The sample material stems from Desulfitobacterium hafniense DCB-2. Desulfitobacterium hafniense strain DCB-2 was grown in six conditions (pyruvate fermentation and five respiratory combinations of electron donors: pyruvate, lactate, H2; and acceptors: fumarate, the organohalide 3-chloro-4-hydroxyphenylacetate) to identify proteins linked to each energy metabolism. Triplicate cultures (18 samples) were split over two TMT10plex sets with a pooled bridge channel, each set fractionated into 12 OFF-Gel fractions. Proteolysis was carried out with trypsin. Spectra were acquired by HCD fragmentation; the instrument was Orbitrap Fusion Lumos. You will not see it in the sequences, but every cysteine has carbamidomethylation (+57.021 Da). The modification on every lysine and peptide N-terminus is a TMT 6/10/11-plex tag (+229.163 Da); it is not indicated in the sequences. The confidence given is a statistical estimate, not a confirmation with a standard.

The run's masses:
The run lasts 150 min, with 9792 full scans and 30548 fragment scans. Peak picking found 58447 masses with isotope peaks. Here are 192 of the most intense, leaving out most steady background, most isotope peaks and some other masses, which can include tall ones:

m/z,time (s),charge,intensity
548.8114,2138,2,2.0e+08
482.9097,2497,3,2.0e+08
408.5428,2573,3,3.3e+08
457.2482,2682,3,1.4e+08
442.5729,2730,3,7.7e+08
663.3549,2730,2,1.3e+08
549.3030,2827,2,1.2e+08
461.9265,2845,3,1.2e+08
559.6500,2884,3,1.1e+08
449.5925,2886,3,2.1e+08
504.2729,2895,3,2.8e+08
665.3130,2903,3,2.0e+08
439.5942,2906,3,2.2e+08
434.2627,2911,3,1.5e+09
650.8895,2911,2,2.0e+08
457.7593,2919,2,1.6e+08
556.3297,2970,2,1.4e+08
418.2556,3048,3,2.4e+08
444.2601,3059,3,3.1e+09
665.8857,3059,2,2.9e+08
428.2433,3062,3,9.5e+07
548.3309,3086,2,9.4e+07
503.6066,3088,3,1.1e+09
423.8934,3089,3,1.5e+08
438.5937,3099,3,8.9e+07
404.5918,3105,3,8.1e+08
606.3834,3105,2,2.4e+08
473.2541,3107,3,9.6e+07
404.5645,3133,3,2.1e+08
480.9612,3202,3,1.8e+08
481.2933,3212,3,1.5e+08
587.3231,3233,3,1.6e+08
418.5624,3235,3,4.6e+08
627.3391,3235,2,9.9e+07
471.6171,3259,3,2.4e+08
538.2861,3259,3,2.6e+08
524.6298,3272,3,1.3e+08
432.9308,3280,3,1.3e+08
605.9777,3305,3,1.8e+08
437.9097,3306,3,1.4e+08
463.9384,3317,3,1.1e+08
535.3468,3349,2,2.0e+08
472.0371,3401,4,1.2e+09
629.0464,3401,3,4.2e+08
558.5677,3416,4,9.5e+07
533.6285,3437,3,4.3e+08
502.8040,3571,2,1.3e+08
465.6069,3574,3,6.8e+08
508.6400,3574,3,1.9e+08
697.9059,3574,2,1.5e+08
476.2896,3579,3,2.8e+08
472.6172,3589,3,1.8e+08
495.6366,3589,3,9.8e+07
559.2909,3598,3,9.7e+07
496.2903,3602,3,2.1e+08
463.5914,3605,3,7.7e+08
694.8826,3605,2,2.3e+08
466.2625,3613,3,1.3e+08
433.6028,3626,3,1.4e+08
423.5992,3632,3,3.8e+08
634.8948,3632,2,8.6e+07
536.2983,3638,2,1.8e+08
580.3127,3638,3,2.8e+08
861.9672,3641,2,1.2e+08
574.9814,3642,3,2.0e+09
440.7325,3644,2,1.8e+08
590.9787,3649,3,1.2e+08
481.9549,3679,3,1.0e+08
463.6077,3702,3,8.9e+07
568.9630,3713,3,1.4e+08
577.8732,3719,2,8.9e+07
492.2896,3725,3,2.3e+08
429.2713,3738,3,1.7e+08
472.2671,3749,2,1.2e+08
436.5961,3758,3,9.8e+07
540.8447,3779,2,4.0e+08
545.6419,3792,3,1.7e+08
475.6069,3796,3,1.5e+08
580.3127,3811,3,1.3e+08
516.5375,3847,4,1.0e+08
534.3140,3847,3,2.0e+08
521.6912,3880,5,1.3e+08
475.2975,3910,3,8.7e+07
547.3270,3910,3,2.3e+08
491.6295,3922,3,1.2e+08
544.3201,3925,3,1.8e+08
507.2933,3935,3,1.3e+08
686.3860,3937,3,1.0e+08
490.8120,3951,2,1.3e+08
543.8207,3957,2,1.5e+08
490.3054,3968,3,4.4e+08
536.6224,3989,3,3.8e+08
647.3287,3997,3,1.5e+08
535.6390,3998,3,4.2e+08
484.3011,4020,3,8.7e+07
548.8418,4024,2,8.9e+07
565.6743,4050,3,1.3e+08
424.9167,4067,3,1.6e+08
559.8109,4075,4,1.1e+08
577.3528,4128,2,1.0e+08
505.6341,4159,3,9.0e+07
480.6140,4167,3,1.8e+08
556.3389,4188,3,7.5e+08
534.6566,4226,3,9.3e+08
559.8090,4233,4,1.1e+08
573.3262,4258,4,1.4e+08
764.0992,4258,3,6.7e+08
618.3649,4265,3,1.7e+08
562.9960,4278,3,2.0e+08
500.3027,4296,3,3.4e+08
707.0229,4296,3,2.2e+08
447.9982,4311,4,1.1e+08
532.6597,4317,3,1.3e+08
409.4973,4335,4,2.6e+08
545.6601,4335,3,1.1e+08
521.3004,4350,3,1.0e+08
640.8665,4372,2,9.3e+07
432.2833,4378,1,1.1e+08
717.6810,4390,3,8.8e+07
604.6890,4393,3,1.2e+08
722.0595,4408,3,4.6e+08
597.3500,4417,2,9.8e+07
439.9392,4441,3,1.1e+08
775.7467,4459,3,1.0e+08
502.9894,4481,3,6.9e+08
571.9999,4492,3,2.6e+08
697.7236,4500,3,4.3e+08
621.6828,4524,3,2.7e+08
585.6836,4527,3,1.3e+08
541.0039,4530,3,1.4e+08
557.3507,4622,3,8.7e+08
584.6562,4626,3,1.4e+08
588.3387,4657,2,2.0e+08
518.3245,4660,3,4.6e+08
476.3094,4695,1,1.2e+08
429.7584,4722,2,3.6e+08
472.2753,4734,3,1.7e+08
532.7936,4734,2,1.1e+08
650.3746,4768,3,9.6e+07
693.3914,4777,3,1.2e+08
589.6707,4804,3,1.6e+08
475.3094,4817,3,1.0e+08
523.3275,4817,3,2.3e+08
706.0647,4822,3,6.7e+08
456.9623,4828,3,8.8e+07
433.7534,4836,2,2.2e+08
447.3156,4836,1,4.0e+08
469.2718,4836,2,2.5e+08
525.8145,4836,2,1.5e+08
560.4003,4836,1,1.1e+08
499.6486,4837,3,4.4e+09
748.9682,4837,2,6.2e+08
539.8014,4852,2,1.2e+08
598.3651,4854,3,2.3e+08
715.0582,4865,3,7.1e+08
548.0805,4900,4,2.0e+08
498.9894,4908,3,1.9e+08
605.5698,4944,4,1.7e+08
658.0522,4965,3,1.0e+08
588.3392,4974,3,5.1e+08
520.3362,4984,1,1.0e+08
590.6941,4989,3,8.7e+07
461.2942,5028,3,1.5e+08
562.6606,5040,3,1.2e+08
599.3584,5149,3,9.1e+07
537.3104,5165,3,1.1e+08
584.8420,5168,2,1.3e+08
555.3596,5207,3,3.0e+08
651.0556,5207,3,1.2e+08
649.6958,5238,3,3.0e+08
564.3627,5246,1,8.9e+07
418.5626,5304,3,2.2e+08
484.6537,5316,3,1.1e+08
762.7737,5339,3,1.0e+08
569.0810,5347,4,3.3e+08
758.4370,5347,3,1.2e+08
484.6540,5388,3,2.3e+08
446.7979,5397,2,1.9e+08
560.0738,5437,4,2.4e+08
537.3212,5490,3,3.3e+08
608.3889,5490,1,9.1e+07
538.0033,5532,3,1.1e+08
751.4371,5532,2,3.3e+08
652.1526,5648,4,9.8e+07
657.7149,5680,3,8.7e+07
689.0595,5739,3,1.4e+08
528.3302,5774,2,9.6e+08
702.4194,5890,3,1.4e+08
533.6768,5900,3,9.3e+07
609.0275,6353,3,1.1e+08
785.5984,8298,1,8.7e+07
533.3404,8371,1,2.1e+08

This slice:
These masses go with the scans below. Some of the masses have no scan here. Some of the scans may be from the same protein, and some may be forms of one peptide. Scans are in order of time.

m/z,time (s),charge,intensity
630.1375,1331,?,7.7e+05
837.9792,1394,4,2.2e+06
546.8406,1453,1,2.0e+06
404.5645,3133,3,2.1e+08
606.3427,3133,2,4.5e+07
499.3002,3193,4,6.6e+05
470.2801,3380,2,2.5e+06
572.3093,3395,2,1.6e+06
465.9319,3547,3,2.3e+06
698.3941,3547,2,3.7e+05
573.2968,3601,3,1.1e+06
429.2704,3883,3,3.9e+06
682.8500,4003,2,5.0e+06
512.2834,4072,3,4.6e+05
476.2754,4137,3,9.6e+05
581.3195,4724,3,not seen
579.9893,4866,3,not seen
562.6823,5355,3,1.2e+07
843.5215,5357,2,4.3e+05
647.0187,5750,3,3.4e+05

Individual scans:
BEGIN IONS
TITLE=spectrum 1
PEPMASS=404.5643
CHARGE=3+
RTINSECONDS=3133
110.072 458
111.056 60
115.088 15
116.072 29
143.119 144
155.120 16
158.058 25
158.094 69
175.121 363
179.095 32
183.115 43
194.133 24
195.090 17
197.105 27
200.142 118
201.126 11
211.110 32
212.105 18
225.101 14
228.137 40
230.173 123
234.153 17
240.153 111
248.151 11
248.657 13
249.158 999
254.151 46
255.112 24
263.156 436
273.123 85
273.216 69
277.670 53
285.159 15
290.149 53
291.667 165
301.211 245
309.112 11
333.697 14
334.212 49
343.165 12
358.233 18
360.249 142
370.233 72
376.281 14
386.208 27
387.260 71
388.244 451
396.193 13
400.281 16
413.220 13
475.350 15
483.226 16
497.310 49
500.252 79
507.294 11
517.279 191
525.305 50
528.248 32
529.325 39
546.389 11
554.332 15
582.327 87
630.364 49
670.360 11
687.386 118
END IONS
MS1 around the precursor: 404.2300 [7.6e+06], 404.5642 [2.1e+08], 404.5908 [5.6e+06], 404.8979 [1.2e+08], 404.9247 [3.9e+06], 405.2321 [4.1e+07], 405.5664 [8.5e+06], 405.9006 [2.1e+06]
Marked peaks: 175.121 y1 +R, 290.149 y2 +D, 517.279 y4 +NL, 630.364 y5 +I, 687.386 y6 +G, 301.211 b1 +A, 388.244 b2 +S, 525.305 b3 +H, 263.156 b3(2+), 582.327 b4 +G, 291.667 b4(2+), 158.094 y1-17, 273.123 y2-17, 386.208 y3-17, 500.252 y4-17, 670.360 y6-17, 370.233 b2-18, 507.294 b3-18, 254.151 b3-18(2+), 273.216 a1, 360.249 a2, 497.310 a3, 554.332 a4, 195.090 HG internal, 197.105 SH-28 internal, 200.142 IN-28 internal, 225.101 SH internal, 228.137 IN internal, 285.159 GIN internal, 343.165 NLD internal, 110.072 imm. H, 230.173 whole tag
Assignment: ASHGINLDR
Probability: 0.99
Next best: nothing close
Source protein: Large ribosomal subunit protein bL9 (rplI, B8G0I9)

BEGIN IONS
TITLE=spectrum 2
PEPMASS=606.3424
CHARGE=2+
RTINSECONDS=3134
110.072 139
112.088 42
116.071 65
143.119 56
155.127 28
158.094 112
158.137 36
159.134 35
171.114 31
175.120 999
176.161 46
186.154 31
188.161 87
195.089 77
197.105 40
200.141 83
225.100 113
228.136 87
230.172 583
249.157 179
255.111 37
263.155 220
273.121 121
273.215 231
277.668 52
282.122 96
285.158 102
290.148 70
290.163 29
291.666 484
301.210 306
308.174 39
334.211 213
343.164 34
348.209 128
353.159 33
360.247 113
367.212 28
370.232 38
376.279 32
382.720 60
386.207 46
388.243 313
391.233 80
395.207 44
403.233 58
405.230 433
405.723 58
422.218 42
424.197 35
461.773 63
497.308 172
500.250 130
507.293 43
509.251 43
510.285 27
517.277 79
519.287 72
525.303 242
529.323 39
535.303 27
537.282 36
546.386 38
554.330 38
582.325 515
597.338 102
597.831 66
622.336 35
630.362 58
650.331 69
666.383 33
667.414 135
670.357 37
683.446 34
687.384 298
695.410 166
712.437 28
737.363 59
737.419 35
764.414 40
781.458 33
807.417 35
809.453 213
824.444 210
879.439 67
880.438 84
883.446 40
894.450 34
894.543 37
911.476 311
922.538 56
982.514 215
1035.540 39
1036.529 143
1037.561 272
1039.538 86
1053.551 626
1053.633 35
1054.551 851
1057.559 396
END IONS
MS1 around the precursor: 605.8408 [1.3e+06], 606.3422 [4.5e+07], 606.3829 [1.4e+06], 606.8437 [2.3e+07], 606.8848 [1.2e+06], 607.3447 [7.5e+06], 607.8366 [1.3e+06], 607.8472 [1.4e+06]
Same neutral mass as scan 1, in a different charge state and at about the same time. Recurring here: scan 1's b3, b4, b4(2+), y1, y2, y4, y5 and y6.
Marked peaks: 175.120 y1 +R, 290.148 y2 +D, 403.233 y3 +L, 517.277 y4 +N, 630.362 y5 +I, 687.384 y6 +G, 824.444 y7 +H, 911.476 y8 +S, 301.210 b1 +A, 388.243 b2 +S, 525.303 b3 +H, 582.325 b4 +G, 291.666 b4(2+), 695.410 b5 +I, 348.209 b5(2+), 809.453 b6 +N, 405.230 b6(2+), 922.538 b7 +L, 461.773 b7(2+), 1037.561 b8 +D, 519.287 b8(2+), 158.094 y1-17, 273.121 y2-17, 386.207 y3-17, 500.250 y4-17, 670.357 y6-17, 807.417 y7-17, 894.450 y8-17, 370.232 b2-18, 507.293 b3-18, 510.285 b8-18(2+), 273.215 a1, 360.247 a2, 497.308 a3, 554.330 a4, 667.414 a5, 781.458 a6, 894.543 a7, 597.338 parent-18(2+), 597.831 parent-17(2+), 143.119 GI-28 internal, 171.114 GI internal, 195.089 HG internal, 197.105 SH-28 internal, 200.141 IN-28 internal, 225.100 SH internal, 228.136 IN internal, 282.122 SHG internal, 285.158 GIN internal, 308.174 HGI internal, 343.164 NLD internal, 395.207 SHGI internal, 422.218 HGIN internal, 110.072 imm. H, 112.088 imm. R-17, 230.172 whole tag
Assignment: ASHGINLDR
Probability: 0.99
Next best: nothing close
Source protein: Large ribosomal subunit protein bL9 (rplI, B8G0I9)
Another precursor seems to contribute: AVEHAVK (2+, m/z 606.38): 376.279 y1, 529.323 b3, 546.386 y3, 666.383 b4, 683.446 y4, 737.419 b5

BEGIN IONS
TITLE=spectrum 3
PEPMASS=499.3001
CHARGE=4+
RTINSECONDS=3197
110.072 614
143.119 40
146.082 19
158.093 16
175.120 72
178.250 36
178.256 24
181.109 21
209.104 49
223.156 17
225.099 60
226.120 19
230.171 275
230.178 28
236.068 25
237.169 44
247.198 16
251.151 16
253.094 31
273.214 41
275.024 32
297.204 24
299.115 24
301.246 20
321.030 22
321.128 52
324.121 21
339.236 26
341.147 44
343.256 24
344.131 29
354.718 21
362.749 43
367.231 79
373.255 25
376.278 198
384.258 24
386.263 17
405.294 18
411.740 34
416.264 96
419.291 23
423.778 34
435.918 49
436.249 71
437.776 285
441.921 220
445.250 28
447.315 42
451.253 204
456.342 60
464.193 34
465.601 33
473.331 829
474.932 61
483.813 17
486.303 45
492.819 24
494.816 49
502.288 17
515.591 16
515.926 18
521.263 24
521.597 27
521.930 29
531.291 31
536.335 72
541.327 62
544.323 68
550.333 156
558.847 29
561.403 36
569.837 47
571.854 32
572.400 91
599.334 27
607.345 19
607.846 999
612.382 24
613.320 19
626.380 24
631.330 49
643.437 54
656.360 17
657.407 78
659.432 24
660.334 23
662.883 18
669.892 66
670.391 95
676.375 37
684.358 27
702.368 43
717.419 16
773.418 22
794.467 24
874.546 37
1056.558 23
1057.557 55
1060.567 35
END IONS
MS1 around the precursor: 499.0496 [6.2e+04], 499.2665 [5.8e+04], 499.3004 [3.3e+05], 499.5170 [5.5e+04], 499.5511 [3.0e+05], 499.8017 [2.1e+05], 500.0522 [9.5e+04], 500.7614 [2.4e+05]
Marked peaks: 376.278 y1 +K, 473.331 y2 +P, 237.169 y2(2+), 572.400 y3 +V, 643.437 y4 +A, 373.255 b3(2+) +AKS, 874.546 b4 +E, 437.776 b4(2+), 486.303 b5(2+) +P, 550.333 b6(2+) +Q, 607.846 b7(2+) +D, 676.375 b8(2+) +H, 451.253 b8(3+), 474.932 b9(3+) +A, 541.327 b6-18(2+), 599.334 b7-17(2+), 273.214 a1, 181.109 HA-28 internal, 209.104 HA internal, 225.099 DH-28 internal, 226.120 PQ internal, 253.094 DH internal, 341.147 PQD internal, 110.072 imm. H, 230.171 whole tag
Assignment: AKSEPQDHAVPK
Probability: 0.99
Next best: nothing close
Source protein: Lipopolysaccharide assembly protein A domain-containing protein (Dhaf_4434, B8FVN7)

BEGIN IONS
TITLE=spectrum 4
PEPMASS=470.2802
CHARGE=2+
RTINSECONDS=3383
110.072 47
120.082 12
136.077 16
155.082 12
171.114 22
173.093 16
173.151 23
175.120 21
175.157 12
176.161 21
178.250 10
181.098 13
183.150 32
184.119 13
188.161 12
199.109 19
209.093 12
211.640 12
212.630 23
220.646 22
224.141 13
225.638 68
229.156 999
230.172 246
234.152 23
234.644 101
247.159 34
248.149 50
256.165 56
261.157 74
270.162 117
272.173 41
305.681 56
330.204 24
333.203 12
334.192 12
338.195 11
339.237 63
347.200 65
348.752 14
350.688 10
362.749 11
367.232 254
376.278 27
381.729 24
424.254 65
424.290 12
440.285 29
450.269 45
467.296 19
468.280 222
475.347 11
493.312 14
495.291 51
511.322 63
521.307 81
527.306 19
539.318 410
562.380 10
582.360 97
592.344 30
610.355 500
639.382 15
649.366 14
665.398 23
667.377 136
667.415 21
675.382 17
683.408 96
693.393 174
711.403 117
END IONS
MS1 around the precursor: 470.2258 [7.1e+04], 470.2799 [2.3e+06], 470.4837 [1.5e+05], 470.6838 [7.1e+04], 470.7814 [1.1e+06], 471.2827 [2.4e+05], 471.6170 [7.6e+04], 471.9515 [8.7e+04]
Marked peaks: 229.156 y2 +PL, 330.204 y3 +T, 367.232 b1 +H, 468.280 b2 +T, 539.318 b3 +A, 610.355 b4 +A, 305.681 b4(2+), 711.403 b5 +T, 450.269 b2-18, 521.307 b3-18, 592.344 b4-18, 693.393 b5-18, 347.200 b5-18(2+), 339.237 a1, 440.285 a2, 511.322 a3, 582.360 a4, 683.408 a5, 155.082 TA-18 internal, 171.114 TP-28 internal, 173.093 TA internal, 181.098 TP-18 internal, 199.109 TP internal, 110.072 imm. H, 230.172 whole tag
Assignment: HTAATPL
Probability: 0.90
Next best: nothing close
Source protein: Thioesterase superfamily protein (Dhaf_3066, B8G028)

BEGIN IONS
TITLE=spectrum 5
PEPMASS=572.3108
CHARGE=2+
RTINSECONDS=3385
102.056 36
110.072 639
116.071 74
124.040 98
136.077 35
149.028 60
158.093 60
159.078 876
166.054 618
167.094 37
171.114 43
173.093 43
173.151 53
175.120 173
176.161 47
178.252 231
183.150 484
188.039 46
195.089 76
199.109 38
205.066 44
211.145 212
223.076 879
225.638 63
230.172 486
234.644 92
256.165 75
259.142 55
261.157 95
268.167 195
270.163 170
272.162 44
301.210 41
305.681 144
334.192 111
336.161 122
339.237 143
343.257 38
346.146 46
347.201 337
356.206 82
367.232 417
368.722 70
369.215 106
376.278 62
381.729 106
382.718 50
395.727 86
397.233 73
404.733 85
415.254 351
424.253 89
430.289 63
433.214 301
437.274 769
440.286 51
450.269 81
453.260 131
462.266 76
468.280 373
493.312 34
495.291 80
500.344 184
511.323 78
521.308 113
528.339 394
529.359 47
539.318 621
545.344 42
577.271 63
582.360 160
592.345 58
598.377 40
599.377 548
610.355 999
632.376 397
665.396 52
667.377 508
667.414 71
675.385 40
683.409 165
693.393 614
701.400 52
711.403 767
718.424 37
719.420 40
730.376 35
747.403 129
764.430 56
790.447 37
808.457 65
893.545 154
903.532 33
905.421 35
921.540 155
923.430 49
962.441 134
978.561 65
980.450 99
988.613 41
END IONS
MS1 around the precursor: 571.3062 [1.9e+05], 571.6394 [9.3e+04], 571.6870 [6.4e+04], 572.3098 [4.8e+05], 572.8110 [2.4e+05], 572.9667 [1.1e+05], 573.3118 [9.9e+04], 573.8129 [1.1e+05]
Against scan 4, the neutral mass is about 204.06 Da heavier. The peaks in common include scan 4's b1, b2, b3, b4, b4(2+) and b5. Moved by the same mass: that scan's y2 to 433.214 (y4 here).
Marked peaks: 166.054 y1 +M[Oxidation], 223.076 y2 +G, 336.161 y3 +L, 433.214 y4 +P, 367.232 b1 +H, 468.280 b2 +T, 539.318 b3 +A, 610.355 b4 +A, 305.681 b4(2+), 711.403 b5 +T, 356.206 b5(2+), 808.457 b6 +P, 404.733 b6(2+), 921.540 b7 +L, 978.561 b8 +G, 102.056 y1-64, 159.078 y2-64, 205.066 y2-18, 272.162 y3-64, 369.215 y4-64, 450.269 b2-18, 521.308 b3-18, 592.345 b4-18, 693.393 b5-18, 347.201 b5-18(2+), 790.447 b6-18, 395.727 b6-18(2+), 903.532 b7-18, 339.237 a1, 440.286 a2, 511.323 a3, 582.360 a4, 683.409 a5, 893.545 a7, 171.114 LG internal, 173.093 TA internal, 183.150 PL-28 internal, 199.109 TP internal, 211.145 PL internal, 268.167 PLG internal, 110.072 imm. H, 230.172 whole tag
Assignment: HTAATPLGM[Oxidation]
Probability: 0.99
Next best: nothing close
Source protein: Thioesterase superfamily protein (Dhaf_3066, B8G028)

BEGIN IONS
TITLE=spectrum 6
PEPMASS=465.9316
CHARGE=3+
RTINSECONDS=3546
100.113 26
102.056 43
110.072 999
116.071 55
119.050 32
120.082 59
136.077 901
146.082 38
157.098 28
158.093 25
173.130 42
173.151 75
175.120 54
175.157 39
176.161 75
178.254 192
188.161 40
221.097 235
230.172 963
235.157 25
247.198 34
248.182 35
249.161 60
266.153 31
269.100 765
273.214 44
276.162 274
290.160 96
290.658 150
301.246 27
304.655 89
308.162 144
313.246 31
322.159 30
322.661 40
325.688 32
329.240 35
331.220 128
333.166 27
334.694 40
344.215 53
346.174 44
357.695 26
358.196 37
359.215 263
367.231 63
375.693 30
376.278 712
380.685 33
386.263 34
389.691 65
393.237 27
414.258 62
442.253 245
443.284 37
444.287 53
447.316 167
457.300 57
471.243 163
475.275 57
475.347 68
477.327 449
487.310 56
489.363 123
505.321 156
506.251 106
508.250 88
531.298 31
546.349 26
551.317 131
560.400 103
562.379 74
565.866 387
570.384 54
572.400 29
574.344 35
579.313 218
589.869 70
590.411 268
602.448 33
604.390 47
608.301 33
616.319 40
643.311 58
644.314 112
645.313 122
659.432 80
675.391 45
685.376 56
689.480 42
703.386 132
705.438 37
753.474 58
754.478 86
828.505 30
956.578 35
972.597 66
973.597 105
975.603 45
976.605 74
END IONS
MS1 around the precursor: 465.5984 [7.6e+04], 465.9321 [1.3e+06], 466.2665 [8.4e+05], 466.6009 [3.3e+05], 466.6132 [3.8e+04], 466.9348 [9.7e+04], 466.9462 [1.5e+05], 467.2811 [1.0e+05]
Marked peaks: 376.278 y1 +K, 477.327 y2 +T, 590.411 y3 +L, 753.474 y4 +Y, 359.215 b1 +E, 506.251 b2 +M[Oxidation], 643.311 b3 +H, 322.159 b3(2+), 572.400 y3-18, 442.253 b2-64, 579.313 b3-64, 331.220 a1, 102.056 imm. E, 110.072 imm. H, 136.077 imm. Y, 230.172 whole tag
Assignment: EM[Oxidation]HYLTK
Probability: 0.99
Next best: nothing close
Source protein: VWA containing CoxE family protein (Dhaf_4081, B8FT74)

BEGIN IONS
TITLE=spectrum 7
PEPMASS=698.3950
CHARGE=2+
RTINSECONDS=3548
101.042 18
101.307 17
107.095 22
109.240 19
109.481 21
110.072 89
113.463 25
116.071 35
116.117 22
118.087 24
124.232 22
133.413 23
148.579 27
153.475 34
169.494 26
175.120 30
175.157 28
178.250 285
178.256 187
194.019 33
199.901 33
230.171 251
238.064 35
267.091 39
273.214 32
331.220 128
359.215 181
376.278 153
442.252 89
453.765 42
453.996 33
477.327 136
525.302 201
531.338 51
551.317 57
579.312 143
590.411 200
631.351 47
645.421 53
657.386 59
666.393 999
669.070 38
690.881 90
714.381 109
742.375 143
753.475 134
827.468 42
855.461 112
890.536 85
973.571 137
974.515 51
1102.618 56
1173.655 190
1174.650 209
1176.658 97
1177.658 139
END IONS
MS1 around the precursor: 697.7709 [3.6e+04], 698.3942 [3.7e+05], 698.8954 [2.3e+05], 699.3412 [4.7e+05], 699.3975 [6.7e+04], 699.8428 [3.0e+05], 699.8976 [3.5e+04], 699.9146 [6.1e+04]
Same neutral mass as scan 6, in a different charge state and at about the same time. Shared peaks include that scan's b1, y1, y2, y3 and y4.
Marked peaks: 376.278 y1 +K, 477.327 y2 +T, 590.411 y3 +L, 753.475 y4 +Y, 890.536 y5 +H, 359.215 b1 +E, 973.571 y6-64, 442.252 b2-64, 579.312 b3-64, 742.375 b4-64, 855.461 b5-64, 331.220 a1, 666.393 parent-64(2+), 110.072 imm. H, 230.171 whole tag
Assignment: EM[Oxidation]HYLTK
Probability: 0.99
Next best: nothing close
Source protein: VWA containing CoxE family protein (Dhaf_4081, B8FT74)

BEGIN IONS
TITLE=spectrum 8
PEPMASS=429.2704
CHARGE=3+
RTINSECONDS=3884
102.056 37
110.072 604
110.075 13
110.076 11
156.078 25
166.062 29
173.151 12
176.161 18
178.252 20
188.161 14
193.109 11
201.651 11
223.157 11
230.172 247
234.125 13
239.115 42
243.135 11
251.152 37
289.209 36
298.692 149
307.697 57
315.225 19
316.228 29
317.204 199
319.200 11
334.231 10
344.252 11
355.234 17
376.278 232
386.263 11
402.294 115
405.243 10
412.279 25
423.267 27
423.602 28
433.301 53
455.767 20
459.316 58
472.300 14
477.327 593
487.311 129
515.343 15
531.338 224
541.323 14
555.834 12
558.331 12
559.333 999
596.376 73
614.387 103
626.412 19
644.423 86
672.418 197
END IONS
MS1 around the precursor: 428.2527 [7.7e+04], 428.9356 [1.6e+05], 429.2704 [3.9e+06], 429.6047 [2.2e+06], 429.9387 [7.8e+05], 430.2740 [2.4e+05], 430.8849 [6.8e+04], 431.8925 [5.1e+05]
Marked peaks: 376.278 y1 +K, 477.327 y2 +T, 614.387 y3 +H, 307.697 y3(2+), 317.204 b1 +S, 559.333 b3 +IE, 672.418 b4 +I, 405.243 b5(2+) +H, 455.767 b6(2+) +T, 459.316 y2-18, 596.376 y3-18, 298.692 y3-18(2+), 355.234 y4-18(2+), 412.279 b2-18, 541.323 b3-18, 289.209 a1, 402.294 a2, 531.338 a3, 644.423 a4, 423.267 parent-18(3+), 223.157 IH-28 internal, 239.115 HT internal, 243.135 IE internal, 251.152 IH internal, 102.056 imm. E, 110.072 imm. H, 230.172 whole tag, 423.602 parent-18(3+)+i
Assignment: SIEIHTK
Probability: 0.98
Next best: nothing close
Source protein: Large ribosomal subunit protein bL9 (rplI, B8G0I9)

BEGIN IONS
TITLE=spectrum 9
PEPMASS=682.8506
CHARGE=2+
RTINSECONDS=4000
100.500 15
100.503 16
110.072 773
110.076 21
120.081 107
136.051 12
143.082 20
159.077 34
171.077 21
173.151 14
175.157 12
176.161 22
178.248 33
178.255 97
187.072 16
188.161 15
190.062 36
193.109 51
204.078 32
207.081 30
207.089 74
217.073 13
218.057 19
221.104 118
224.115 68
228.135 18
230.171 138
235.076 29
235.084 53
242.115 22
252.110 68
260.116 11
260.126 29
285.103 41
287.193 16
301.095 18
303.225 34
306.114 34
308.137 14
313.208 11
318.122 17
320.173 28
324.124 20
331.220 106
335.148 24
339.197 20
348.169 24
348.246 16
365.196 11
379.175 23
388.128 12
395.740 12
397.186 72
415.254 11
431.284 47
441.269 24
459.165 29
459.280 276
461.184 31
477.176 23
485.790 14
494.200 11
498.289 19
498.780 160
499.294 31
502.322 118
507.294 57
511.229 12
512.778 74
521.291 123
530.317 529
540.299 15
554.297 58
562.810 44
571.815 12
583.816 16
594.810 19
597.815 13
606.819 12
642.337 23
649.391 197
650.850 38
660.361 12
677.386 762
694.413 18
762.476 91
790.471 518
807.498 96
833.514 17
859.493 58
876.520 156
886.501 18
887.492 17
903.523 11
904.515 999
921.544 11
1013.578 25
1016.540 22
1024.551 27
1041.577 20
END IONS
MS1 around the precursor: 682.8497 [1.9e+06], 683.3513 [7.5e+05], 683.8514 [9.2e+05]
Marked peaks: 324.124 y3 +M[Oxidation]SA, 461.184 y4 +H, 331.220 b1 +T, 459.280 b2 +Q, 530.317 b3 +A, 677.386 b4 +F, 790.471 b5 +L, 904.515 b6 +N, 1041.577 b7 +H, 521.291 b7(2+), 594.810 b8(2+) +M[Oxidation], 159.077 y2-18, 260.126 y3-64, 306.114 y3-18, 397.186 y4-64, 511.229 y5-64, 441.269 b2-18, 660.361 b4-17, 886.501 b6-18, 887.492 b6-17, 1024.551 b7-17, 512.778 b7-17(2+), 303.225 a1, 431.284 a2, 502.322 a3, 649.391 a4, 762.476 a5, 876.520 a6, 1013.578 a7, 650.850 parent-64(2+), 207.081 M[Oxidation]S-28 internal, 224.115 NH-28 internal, 228.135 LN internal, 235.076 M[Oxidation]S internal, 252.110 NH internal, 285.103 HM[Oxidation] internal, 365.196 LNH internal, 110.072 imm. H, 120.081 imm. F, 230.171 whole tag
Assignment: TQAFLNHM[Oxidation]SA
Probability: 0.99
Next best: nothing close
Source protein: ABC transporter related (Dhaf_4548, B8FWQ1)

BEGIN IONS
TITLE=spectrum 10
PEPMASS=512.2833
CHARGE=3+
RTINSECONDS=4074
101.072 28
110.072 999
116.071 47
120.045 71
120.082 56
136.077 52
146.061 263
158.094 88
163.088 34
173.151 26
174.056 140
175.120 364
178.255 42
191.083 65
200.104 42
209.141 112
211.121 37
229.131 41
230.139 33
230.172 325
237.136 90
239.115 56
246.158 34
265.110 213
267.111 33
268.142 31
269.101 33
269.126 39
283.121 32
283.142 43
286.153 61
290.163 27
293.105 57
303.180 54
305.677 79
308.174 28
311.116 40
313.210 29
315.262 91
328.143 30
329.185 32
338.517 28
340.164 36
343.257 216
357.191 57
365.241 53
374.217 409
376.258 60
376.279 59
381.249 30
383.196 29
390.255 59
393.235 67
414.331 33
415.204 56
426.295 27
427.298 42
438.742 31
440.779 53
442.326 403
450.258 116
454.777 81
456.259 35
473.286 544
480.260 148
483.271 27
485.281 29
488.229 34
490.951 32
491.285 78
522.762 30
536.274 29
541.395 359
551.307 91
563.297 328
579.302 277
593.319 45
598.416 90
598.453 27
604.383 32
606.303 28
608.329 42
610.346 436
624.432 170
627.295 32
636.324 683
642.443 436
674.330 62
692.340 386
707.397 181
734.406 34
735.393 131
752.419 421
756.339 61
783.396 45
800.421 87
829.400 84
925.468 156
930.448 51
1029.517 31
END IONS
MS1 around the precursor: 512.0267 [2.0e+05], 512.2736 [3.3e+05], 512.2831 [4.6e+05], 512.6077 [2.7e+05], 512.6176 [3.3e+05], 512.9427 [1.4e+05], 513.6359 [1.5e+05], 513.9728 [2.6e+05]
Marked peaks: 175.120 y1 +R, 246.158 y2 +A, 480.260 y4 +SF, 627.295 y5 +M[Oxidation], 756.339 y6 +E, 343.257 b1 +I, 442.326 b2 +V, 541.395 b3 +V, 642.443 b4 +T, 390.255 b5(2+) +H, 454.777 b6(2+) +E, 158.094 y1-17, 229.131 y2-17, 563.297 y5-64, 692.340 y6-64, 829.400 y7-64, 930.448 y8-64, 1029.517 y9-64, 624.432 b4-18, 381.249 b5-18(2+), 315.262 a1, 414.331 a2, 490.951 parent-64(3+), 110.072 imm. H, 120.082 imm. F, 230.172 whole tag
Assignment: IVVTHEM[Oxidation]SFAR
Probability: 0.99
Next best: nothing close
Source protein: ABC transporter related (Dhaf_4548, B8FWQ1)

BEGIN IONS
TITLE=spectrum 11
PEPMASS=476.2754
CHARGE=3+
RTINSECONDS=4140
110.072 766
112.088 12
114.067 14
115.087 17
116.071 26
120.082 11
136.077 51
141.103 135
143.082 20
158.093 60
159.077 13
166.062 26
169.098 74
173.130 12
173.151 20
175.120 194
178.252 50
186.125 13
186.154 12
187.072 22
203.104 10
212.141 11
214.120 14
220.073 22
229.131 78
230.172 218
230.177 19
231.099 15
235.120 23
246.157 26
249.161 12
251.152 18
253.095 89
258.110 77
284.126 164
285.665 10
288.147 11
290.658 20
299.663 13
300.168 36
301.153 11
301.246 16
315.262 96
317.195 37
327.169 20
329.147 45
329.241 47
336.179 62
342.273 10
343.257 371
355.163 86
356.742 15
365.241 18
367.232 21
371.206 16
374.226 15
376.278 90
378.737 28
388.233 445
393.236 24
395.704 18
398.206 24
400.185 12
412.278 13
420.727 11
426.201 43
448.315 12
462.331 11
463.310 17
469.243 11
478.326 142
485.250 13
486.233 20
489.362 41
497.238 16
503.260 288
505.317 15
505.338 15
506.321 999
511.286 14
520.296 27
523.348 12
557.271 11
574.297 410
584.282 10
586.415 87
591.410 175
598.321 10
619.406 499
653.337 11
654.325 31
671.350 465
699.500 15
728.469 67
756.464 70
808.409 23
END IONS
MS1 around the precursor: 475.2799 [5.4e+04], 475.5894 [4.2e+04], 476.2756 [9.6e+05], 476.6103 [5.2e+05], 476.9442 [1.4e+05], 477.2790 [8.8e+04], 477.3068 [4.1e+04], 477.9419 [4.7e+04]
Marked peaks: 175.120 y1 +R, 246.157 y2 +A, 317.195 y3 +A, 388.233 y4 +A, 503.260 y5 +D, 574.297 y6 +A, 671.350 y7 +P, 336.179 y7(2+), 808.409 y8 +H, 343.257 b1 +L, 506.321 b2 +Y, 619.406 b3 +I, 756.464 b4 +H, 378.737 b4(2+), 520.296 b7(2+) +PAD, 158.093 y1-17, 229.131 y2-17, 300.168 y3-17, 371.206 y4-17, 485.250 y5-18, 486.233 y5-17, 557.271 y6-17, 653.337 y7-18, 654.325 y7-17, 395.704 y8-18(2+), 511.286 b7-18(2+), 315.262 a1, 478.326 a2, 591.410 a3, 728.469 a4, 115.087 AA-28 internal, 141.103 PA-28 internal, 143.082 AA internal, 159.077 AD-28 internal, 169.098 PA internal, 187.072 AD internal, 214.120 AAA internal, 235.120 HP internal, 251.152 IH internal, 258.110 ADA internal, 284.126 PAD internal, 329.147 ADAA internal, 355.163 PADA internal, 426.201 PADAA internal, 497.238 PADAAA internal, 110.072 imm. H, 112.088 imm. R-17, 136.077 imm. Y, 230.172 whole tag
Assignment: LYIHPADAAAR
Probability: 0.99
Next best: nothing close
Source protein: Trimethylamine-N-oxide reductase (Cytochrome c) (Dhaf_1279, B8G217)

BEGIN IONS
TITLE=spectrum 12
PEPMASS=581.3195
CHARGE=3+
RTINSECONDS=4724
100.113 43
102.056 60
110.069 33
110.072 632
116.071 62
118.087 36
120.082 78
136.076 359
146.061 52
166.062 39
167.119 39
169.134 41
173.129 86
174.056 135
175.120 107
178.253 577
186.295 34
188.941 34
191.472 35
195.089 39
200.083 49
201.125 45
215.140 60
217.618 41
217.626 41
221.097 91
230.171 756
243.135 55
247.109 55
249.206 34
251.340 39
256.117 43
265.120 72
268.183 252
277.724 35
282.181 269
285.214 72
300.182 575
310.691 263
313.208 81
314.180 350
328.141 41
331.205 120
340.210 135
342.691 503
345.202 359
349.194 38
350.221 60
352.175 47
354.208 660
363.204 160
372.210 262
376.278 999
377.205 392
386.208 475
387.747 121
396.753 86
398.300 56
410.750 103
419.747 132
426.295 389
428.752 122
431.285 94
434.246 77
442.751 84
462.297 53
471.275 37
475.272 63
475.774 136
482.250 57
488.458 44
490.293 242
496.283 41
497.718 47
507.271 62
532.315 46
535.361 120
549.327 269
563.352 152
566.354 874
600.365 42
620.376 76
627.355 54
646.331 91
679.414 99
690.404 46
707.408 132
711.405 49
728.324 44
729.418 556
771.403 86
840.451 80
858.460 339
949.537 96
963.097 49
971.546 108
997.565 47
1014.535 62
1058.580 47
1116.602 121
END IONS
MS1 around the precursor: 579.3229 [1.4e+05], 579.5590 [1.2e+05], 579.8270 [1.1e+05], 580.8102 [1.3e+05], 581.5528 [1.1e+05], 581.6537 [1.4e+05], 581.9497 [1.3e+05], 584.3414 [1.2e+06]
Marked peaks: 376.278 y1 +K, 566.354 y2 +W[Trp->Kynurenin], 729.418 y3 +Y, 858.460 y4 +E, 971.546 y5 +L, 1058.580 y6 +S, 377.205 b1 +M[Oxidation], 490.293 b2 +L, 627.355 b3 +H, 314.180 b3(2+), 342.691 b4(2+) +G, 771.403 b5 +S, 386.208 b5(2+), 442.751 b6(2+) +L, 507.271 b7(2+) +E, 549.327 y2-17, 711.405 y3-18, 840.451 y4-18, 426.295 b2-64, 563.352 b3-64, 620.376 b4-64, 707.408 b5-64, 949.537 b7-64, 462.297 a2, 173.129 SL-28 internal, 195.089 HG internal, 201.125 SL internal, 215.140 LE-28 internal, 243.135 LE internal, 102.056 imm. E, 110.072 imm. H, 136.076 imm. Y, 230.171 whole tag
Assignment: M[Oxidation]LHGSLEYW[Trp->Kynurenin]K
Probability: 0.90
Next best: nothing close
Source protein: VWA containing CoxE family protein (Dhaf_4081, B8FT74)

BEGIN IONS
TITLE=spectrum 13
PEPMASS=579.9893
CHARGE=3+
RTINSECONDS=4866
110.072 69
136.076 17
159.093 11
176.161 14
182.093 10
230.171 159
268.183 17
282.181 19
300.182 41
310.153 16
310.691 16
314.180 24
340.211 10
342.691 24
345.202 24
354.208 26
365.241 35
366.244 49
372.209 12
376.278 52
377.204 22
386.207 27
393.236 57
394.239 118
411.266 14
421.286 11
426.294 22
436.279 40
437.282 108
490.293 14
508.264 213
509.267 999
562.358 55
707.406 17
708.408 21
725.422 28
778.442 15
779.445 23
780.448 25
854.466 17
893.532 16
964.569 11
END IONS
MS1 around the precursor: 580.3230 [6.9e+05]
Against scan 12, this peptide measures about 3.99 Da lighter. The peaks in common include scan 12's b1, b2, b3(2+), b4(2+), b5(2+) and y1. Shifted by that mass: that scan's y2 to 562.358, y3 to 725.422, y4 to 854.466.
Marked peaks: 376.278 y1 +K, 562.358 y2 +W, 725.422 y3 +Y, 854.466 y4 +E, 377.204 b1 +M[Oxidation], 490.293 b2 +L, 314.180 b3(2+) +H, 342.691 b4(2+) +G, 386.207 b5(2+) +S, 426.294 b2-64, 707.406 b5-64, 110.072 imm. H, 136.076 imm. Y, 159.093 imm. W, 230.171 whole tag
Assignment: M[Oxidation]LHGSLEYWK
Probability: 0.90
Next best: nothing close
Source protein: VWA containing CoxE family protein (Dhaf_4081, B8FT74)

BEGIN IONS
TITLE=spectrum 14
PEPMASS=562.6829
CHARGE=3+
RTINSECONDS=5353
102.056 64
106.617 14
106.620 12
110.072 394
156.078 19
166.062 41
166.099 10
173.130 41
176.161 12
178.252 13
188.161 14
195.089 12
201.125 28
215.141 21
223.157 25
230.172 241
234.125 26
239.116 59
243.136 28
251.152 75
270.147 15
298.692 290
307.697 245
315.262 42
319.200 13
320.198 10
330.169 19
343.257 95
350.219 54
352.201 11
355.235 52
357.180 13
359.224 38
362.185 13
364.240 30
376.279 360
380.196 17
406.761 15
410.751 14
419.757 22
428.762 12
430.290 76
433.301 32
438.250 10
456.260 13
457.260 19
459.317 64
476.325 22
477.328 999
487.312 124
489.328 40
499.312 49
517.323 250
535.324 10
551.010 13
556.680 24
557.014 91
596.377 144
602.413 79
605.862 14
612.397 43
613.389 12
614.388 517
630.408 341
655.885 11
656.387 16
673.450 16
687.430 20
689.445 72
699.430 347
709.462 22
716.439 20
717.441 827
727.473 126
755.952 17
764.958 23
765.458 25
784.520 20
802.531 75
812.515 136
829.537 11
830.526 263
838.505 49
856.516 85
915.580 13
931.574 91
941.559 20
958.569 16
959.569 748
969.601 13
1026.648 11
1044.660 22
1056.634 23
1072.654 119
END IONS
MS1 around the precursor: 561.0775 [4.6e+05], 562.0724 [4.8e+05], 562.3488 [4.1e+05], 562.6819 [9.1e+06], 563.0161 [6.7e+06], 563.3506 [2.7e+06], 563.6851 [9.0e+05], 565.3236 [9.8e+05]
Compared with scan 8, the neutral mass is about 400.24 Da heavier. Recurring here: scan 8's y1, y2, y3 and y3(2+). Shifted by that mass, divided by the ion's charge: scan 8's b1 to 717.441 (b5 here), b3 to 959.569 (b7 here), b4 to 1072.654 (b8 here), b6(2+) to 655.885 (b10(2+) here).
Marked peaks: 376.279 y1 +K, 477.328 y2 +T, 614.388 y3 +H, 307.697 y3(2+), 727.473 y4 +I, 364.240 y4(2+), 856.516 y5 +E, 428.762 y5(2+), 969.601 y6 +I, 1056.634 y7 +S, 343.257 b1 +L, 430.290 b2 +S, 517.323 b3 +S, 630.408 b4 +L, 717.441 b5 +S, 830.526 b6 +I, 959.569 b7 +E, 1072.654 b8 +I, 655.885 b10(2+) +HT, 459.317 y2-18, 596.377 y3-18, 298.692 y3-18(2+), 709.462 y4-18, 355.235 y4-18(2+), 838.505 y5-18, 419.757 y5-18(2+), 499.312 b3-18, 612.397 b4-18, 699.430 b5-18, 812.515 b6-18, 941.559 b7-18, 315.262 a1, 489.328 a3, 602.413 a4, 689.445 a5, 802.531 a6, 931.574 a7, 1044.660 a8, 556.680 parent-18(3+), 173.130 SL-28 internal, 201.125 SL internal, 215.141 IE-28 internal, 223.157 IH-28 internal, 239.116 HT internal, 243.136 IE internal, 251.152 IH internal, 330.169 SIE internal, 352.201 IHT internal, 362.185 EIH-18 internal, 380.196 EIH internal, 102.056 imm. E, 110.072 imm. H, 230.172 whole tag, 656.387 b10(2+)+i
Assignment: LSSLSIEIHTK
Probability: 0.99
Next best: nothing close
Source protein: Large ribosomal subunit protein bL9 (rplI, B8G0I9)

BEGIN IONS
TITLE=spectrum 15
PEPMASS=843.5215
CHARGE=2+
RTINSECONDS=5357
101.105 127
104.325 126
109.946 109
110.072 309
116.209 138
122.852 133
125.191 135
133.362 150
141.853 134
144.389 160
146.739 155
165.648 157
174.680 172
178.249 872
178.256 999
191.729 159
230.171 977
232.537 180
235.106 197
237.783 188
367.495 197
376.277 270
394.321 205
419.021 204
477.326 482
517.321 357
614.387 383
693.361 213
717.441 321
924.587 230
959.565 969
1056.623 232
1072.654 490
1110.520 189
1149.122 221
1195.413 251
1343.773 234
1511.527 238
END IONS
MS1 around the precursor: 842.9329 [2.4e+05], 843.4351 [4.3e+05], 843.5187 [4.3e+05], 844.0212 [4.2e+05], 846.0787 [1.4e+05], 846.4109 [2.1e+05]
The same neutral mass as scan 14, at another charge and at about the same time. Recurring here: scan 14's b3, b5, b7, b8, y1, y2, y3 and y7.
Marked peaks: 376.277 y1 +K, 477.326 y2 +T, 614.387 y3 +H, 1056.623 y7, 1343.773 y10 +SSL, 517.321 b3 +LSS, 717.441 b5 +LS, 959.565 b7 +IE, 1072.654 b8 +I, 110.072 imm. H, 230.171 whole tag
Assignment: LSSLSIEIHTK
Probability: 0.99
Next best: nothing close
Source protein: Large ribosomal subunit protein bL9 (rplI, B8G0I9)

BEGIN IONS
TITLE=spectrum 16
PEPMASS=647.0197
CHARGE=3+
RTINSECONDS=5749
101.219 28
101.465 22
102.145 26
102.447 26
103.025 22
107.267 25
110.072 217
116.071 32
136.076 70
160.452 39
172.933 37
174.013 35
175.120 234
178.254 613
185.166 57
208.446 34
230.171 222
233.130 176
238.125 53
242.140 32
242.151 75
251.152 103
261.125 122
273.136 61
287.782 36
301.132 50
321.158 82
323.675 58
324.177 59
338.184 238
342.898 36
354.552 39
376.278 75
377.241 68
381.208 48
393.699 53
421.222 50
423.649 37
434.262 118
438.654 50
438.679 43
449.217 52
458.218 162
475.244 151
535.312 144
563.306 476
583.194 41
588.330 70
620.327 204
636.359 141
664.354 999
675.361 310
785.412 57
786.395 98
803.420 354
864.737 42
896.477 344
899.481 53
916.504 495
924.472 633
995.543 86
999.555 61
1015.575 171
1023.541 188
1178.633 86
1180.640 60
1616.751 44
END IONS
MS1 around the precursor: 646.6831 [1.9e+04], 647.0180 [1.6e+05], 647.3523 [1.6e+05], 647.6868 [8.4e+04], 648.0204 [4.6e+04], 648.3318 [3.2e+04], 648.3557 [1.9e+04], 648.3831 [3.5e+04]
Marked peaks: 175.120 y1 +R, 338.184 y2 +Y, 475.244 y3 +H, 238.125 y3(2+), 588.330 y4 +L, 675.361 y5 +S, 803.420 y6 +Q, 916.504 y7 +L, 1015.575 y8 +V, 1178.633 y9 +Y, 377.241 b1 +F, 434.262 b2 +G, 563.306 b3 +E, 664.354 b4 +T, 924.472 b6 +PY, 1023.541 b7 +V, 321.158 y2-17, 458.218 y3-17, 785.412 y6-18, 786.395 y6-17, 393.699 y6-17(2+), 899.481 y7-17, 535.312 a3, 636.359 a4, 896.477 a6, 995.543 a7, 233.130 PY-28 internal, 242.151 LQ internal, 251.152 LH internal, 261.125 PY internal, 273.136 HY-28 internal, 301.132 HY internal, 110.072 imm. H, 136.076 imm. Y, 230.171 whole tag
Assignment: FGETPYVLQSLHYR
Probability: 0.99
Next best: nothing close
Source protein: NADH dehydrogenase (Quinone) (Dhaf_4288, B8FUM3)

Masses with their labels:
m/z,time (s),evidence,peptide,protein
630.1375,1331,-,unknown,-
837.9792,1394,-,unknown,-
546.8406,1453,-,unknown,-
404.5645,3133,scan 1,ASHGINLDR,rplI
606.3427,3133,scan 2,ASHGINLDR,rplI
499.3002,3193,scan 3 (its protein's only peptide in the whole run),AKSEPQDHAVPK,Lipopolysaccharide assembly protein A domain-containing protein (B8FVN7) (rests on one peptide)
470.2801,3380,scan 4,HTAATPL,Thioesterase superfamily protein (B8G028)
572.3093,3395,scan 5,HTAATPLGM[Oxidation],Thioesterase superfamily protein (B8G028)
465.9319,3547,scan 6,EM[Oxidation]HYLTK,VWA containing CoxE family protein (B8FT74)
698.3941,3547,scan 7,EM[Oxidation]HYLTK,VWA containing CoxE family protein (B8FT74)
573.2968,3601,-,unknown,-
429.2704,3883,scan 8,SIEIHTK,rplI
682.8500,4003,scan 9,TQAFLNHM[Oxidation]SA,ABC transporter related (B8FWQ1)
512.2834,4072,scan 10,IVVTHEM[Oxidation]SFAR,ABC transporter related (B8FWQ1)
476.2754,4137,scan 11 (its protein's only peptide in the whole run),LYIHPADAAAR,Trimethylamine-N-oxide reductase (Cytochrome c) (B8G217) (rests on one peptide)
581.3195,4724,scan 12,M[Oxidation]LHGSLEYW[Trp->Kynurenin]K,VWA containing CoxE family protein (B8FT74)
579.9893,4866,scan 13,M[Oxidation]LHGSLEYWK,VWA containing CoxE family protein (B8FT74)
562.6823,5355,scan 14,LSSLSIEIHTK,rplI
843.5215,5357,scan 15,LSSLSIEIHTK,rplI
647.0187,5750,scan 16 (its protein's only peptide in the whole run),FGETPYVLQSLHYR,NADH dehydrogenase (Quinone) (B8FUM3) (rests on one peptide)

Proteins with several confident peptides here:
- Scans 1, 2, 8, 14 and 15: 3 peptides of Large ribosomal subunit protein bL9 (rplI, B8G0I9). These scans cover residues 72-82 and 104-112 of its 148 residues.
- Scans 4 and 5: 2 peptides of Thioesterase superfamily protein (Dhaf_3066, B8G028). These scans cover residues 67-75 of its 131 residues.
- Scans 6, 7, 12 and 13: 2 peptides of VWA containing CoxE family protein (Dhaf_4081, B8FT74). These scans cover residues 160-169 and 198-204 of its 444 residues.
- Scans 9 and 10: 2 peptides of ABC transporter related (Dhaf_4548, B8FWQ1). These scans cover residues 202-212 and 244-253 of its 254 residues.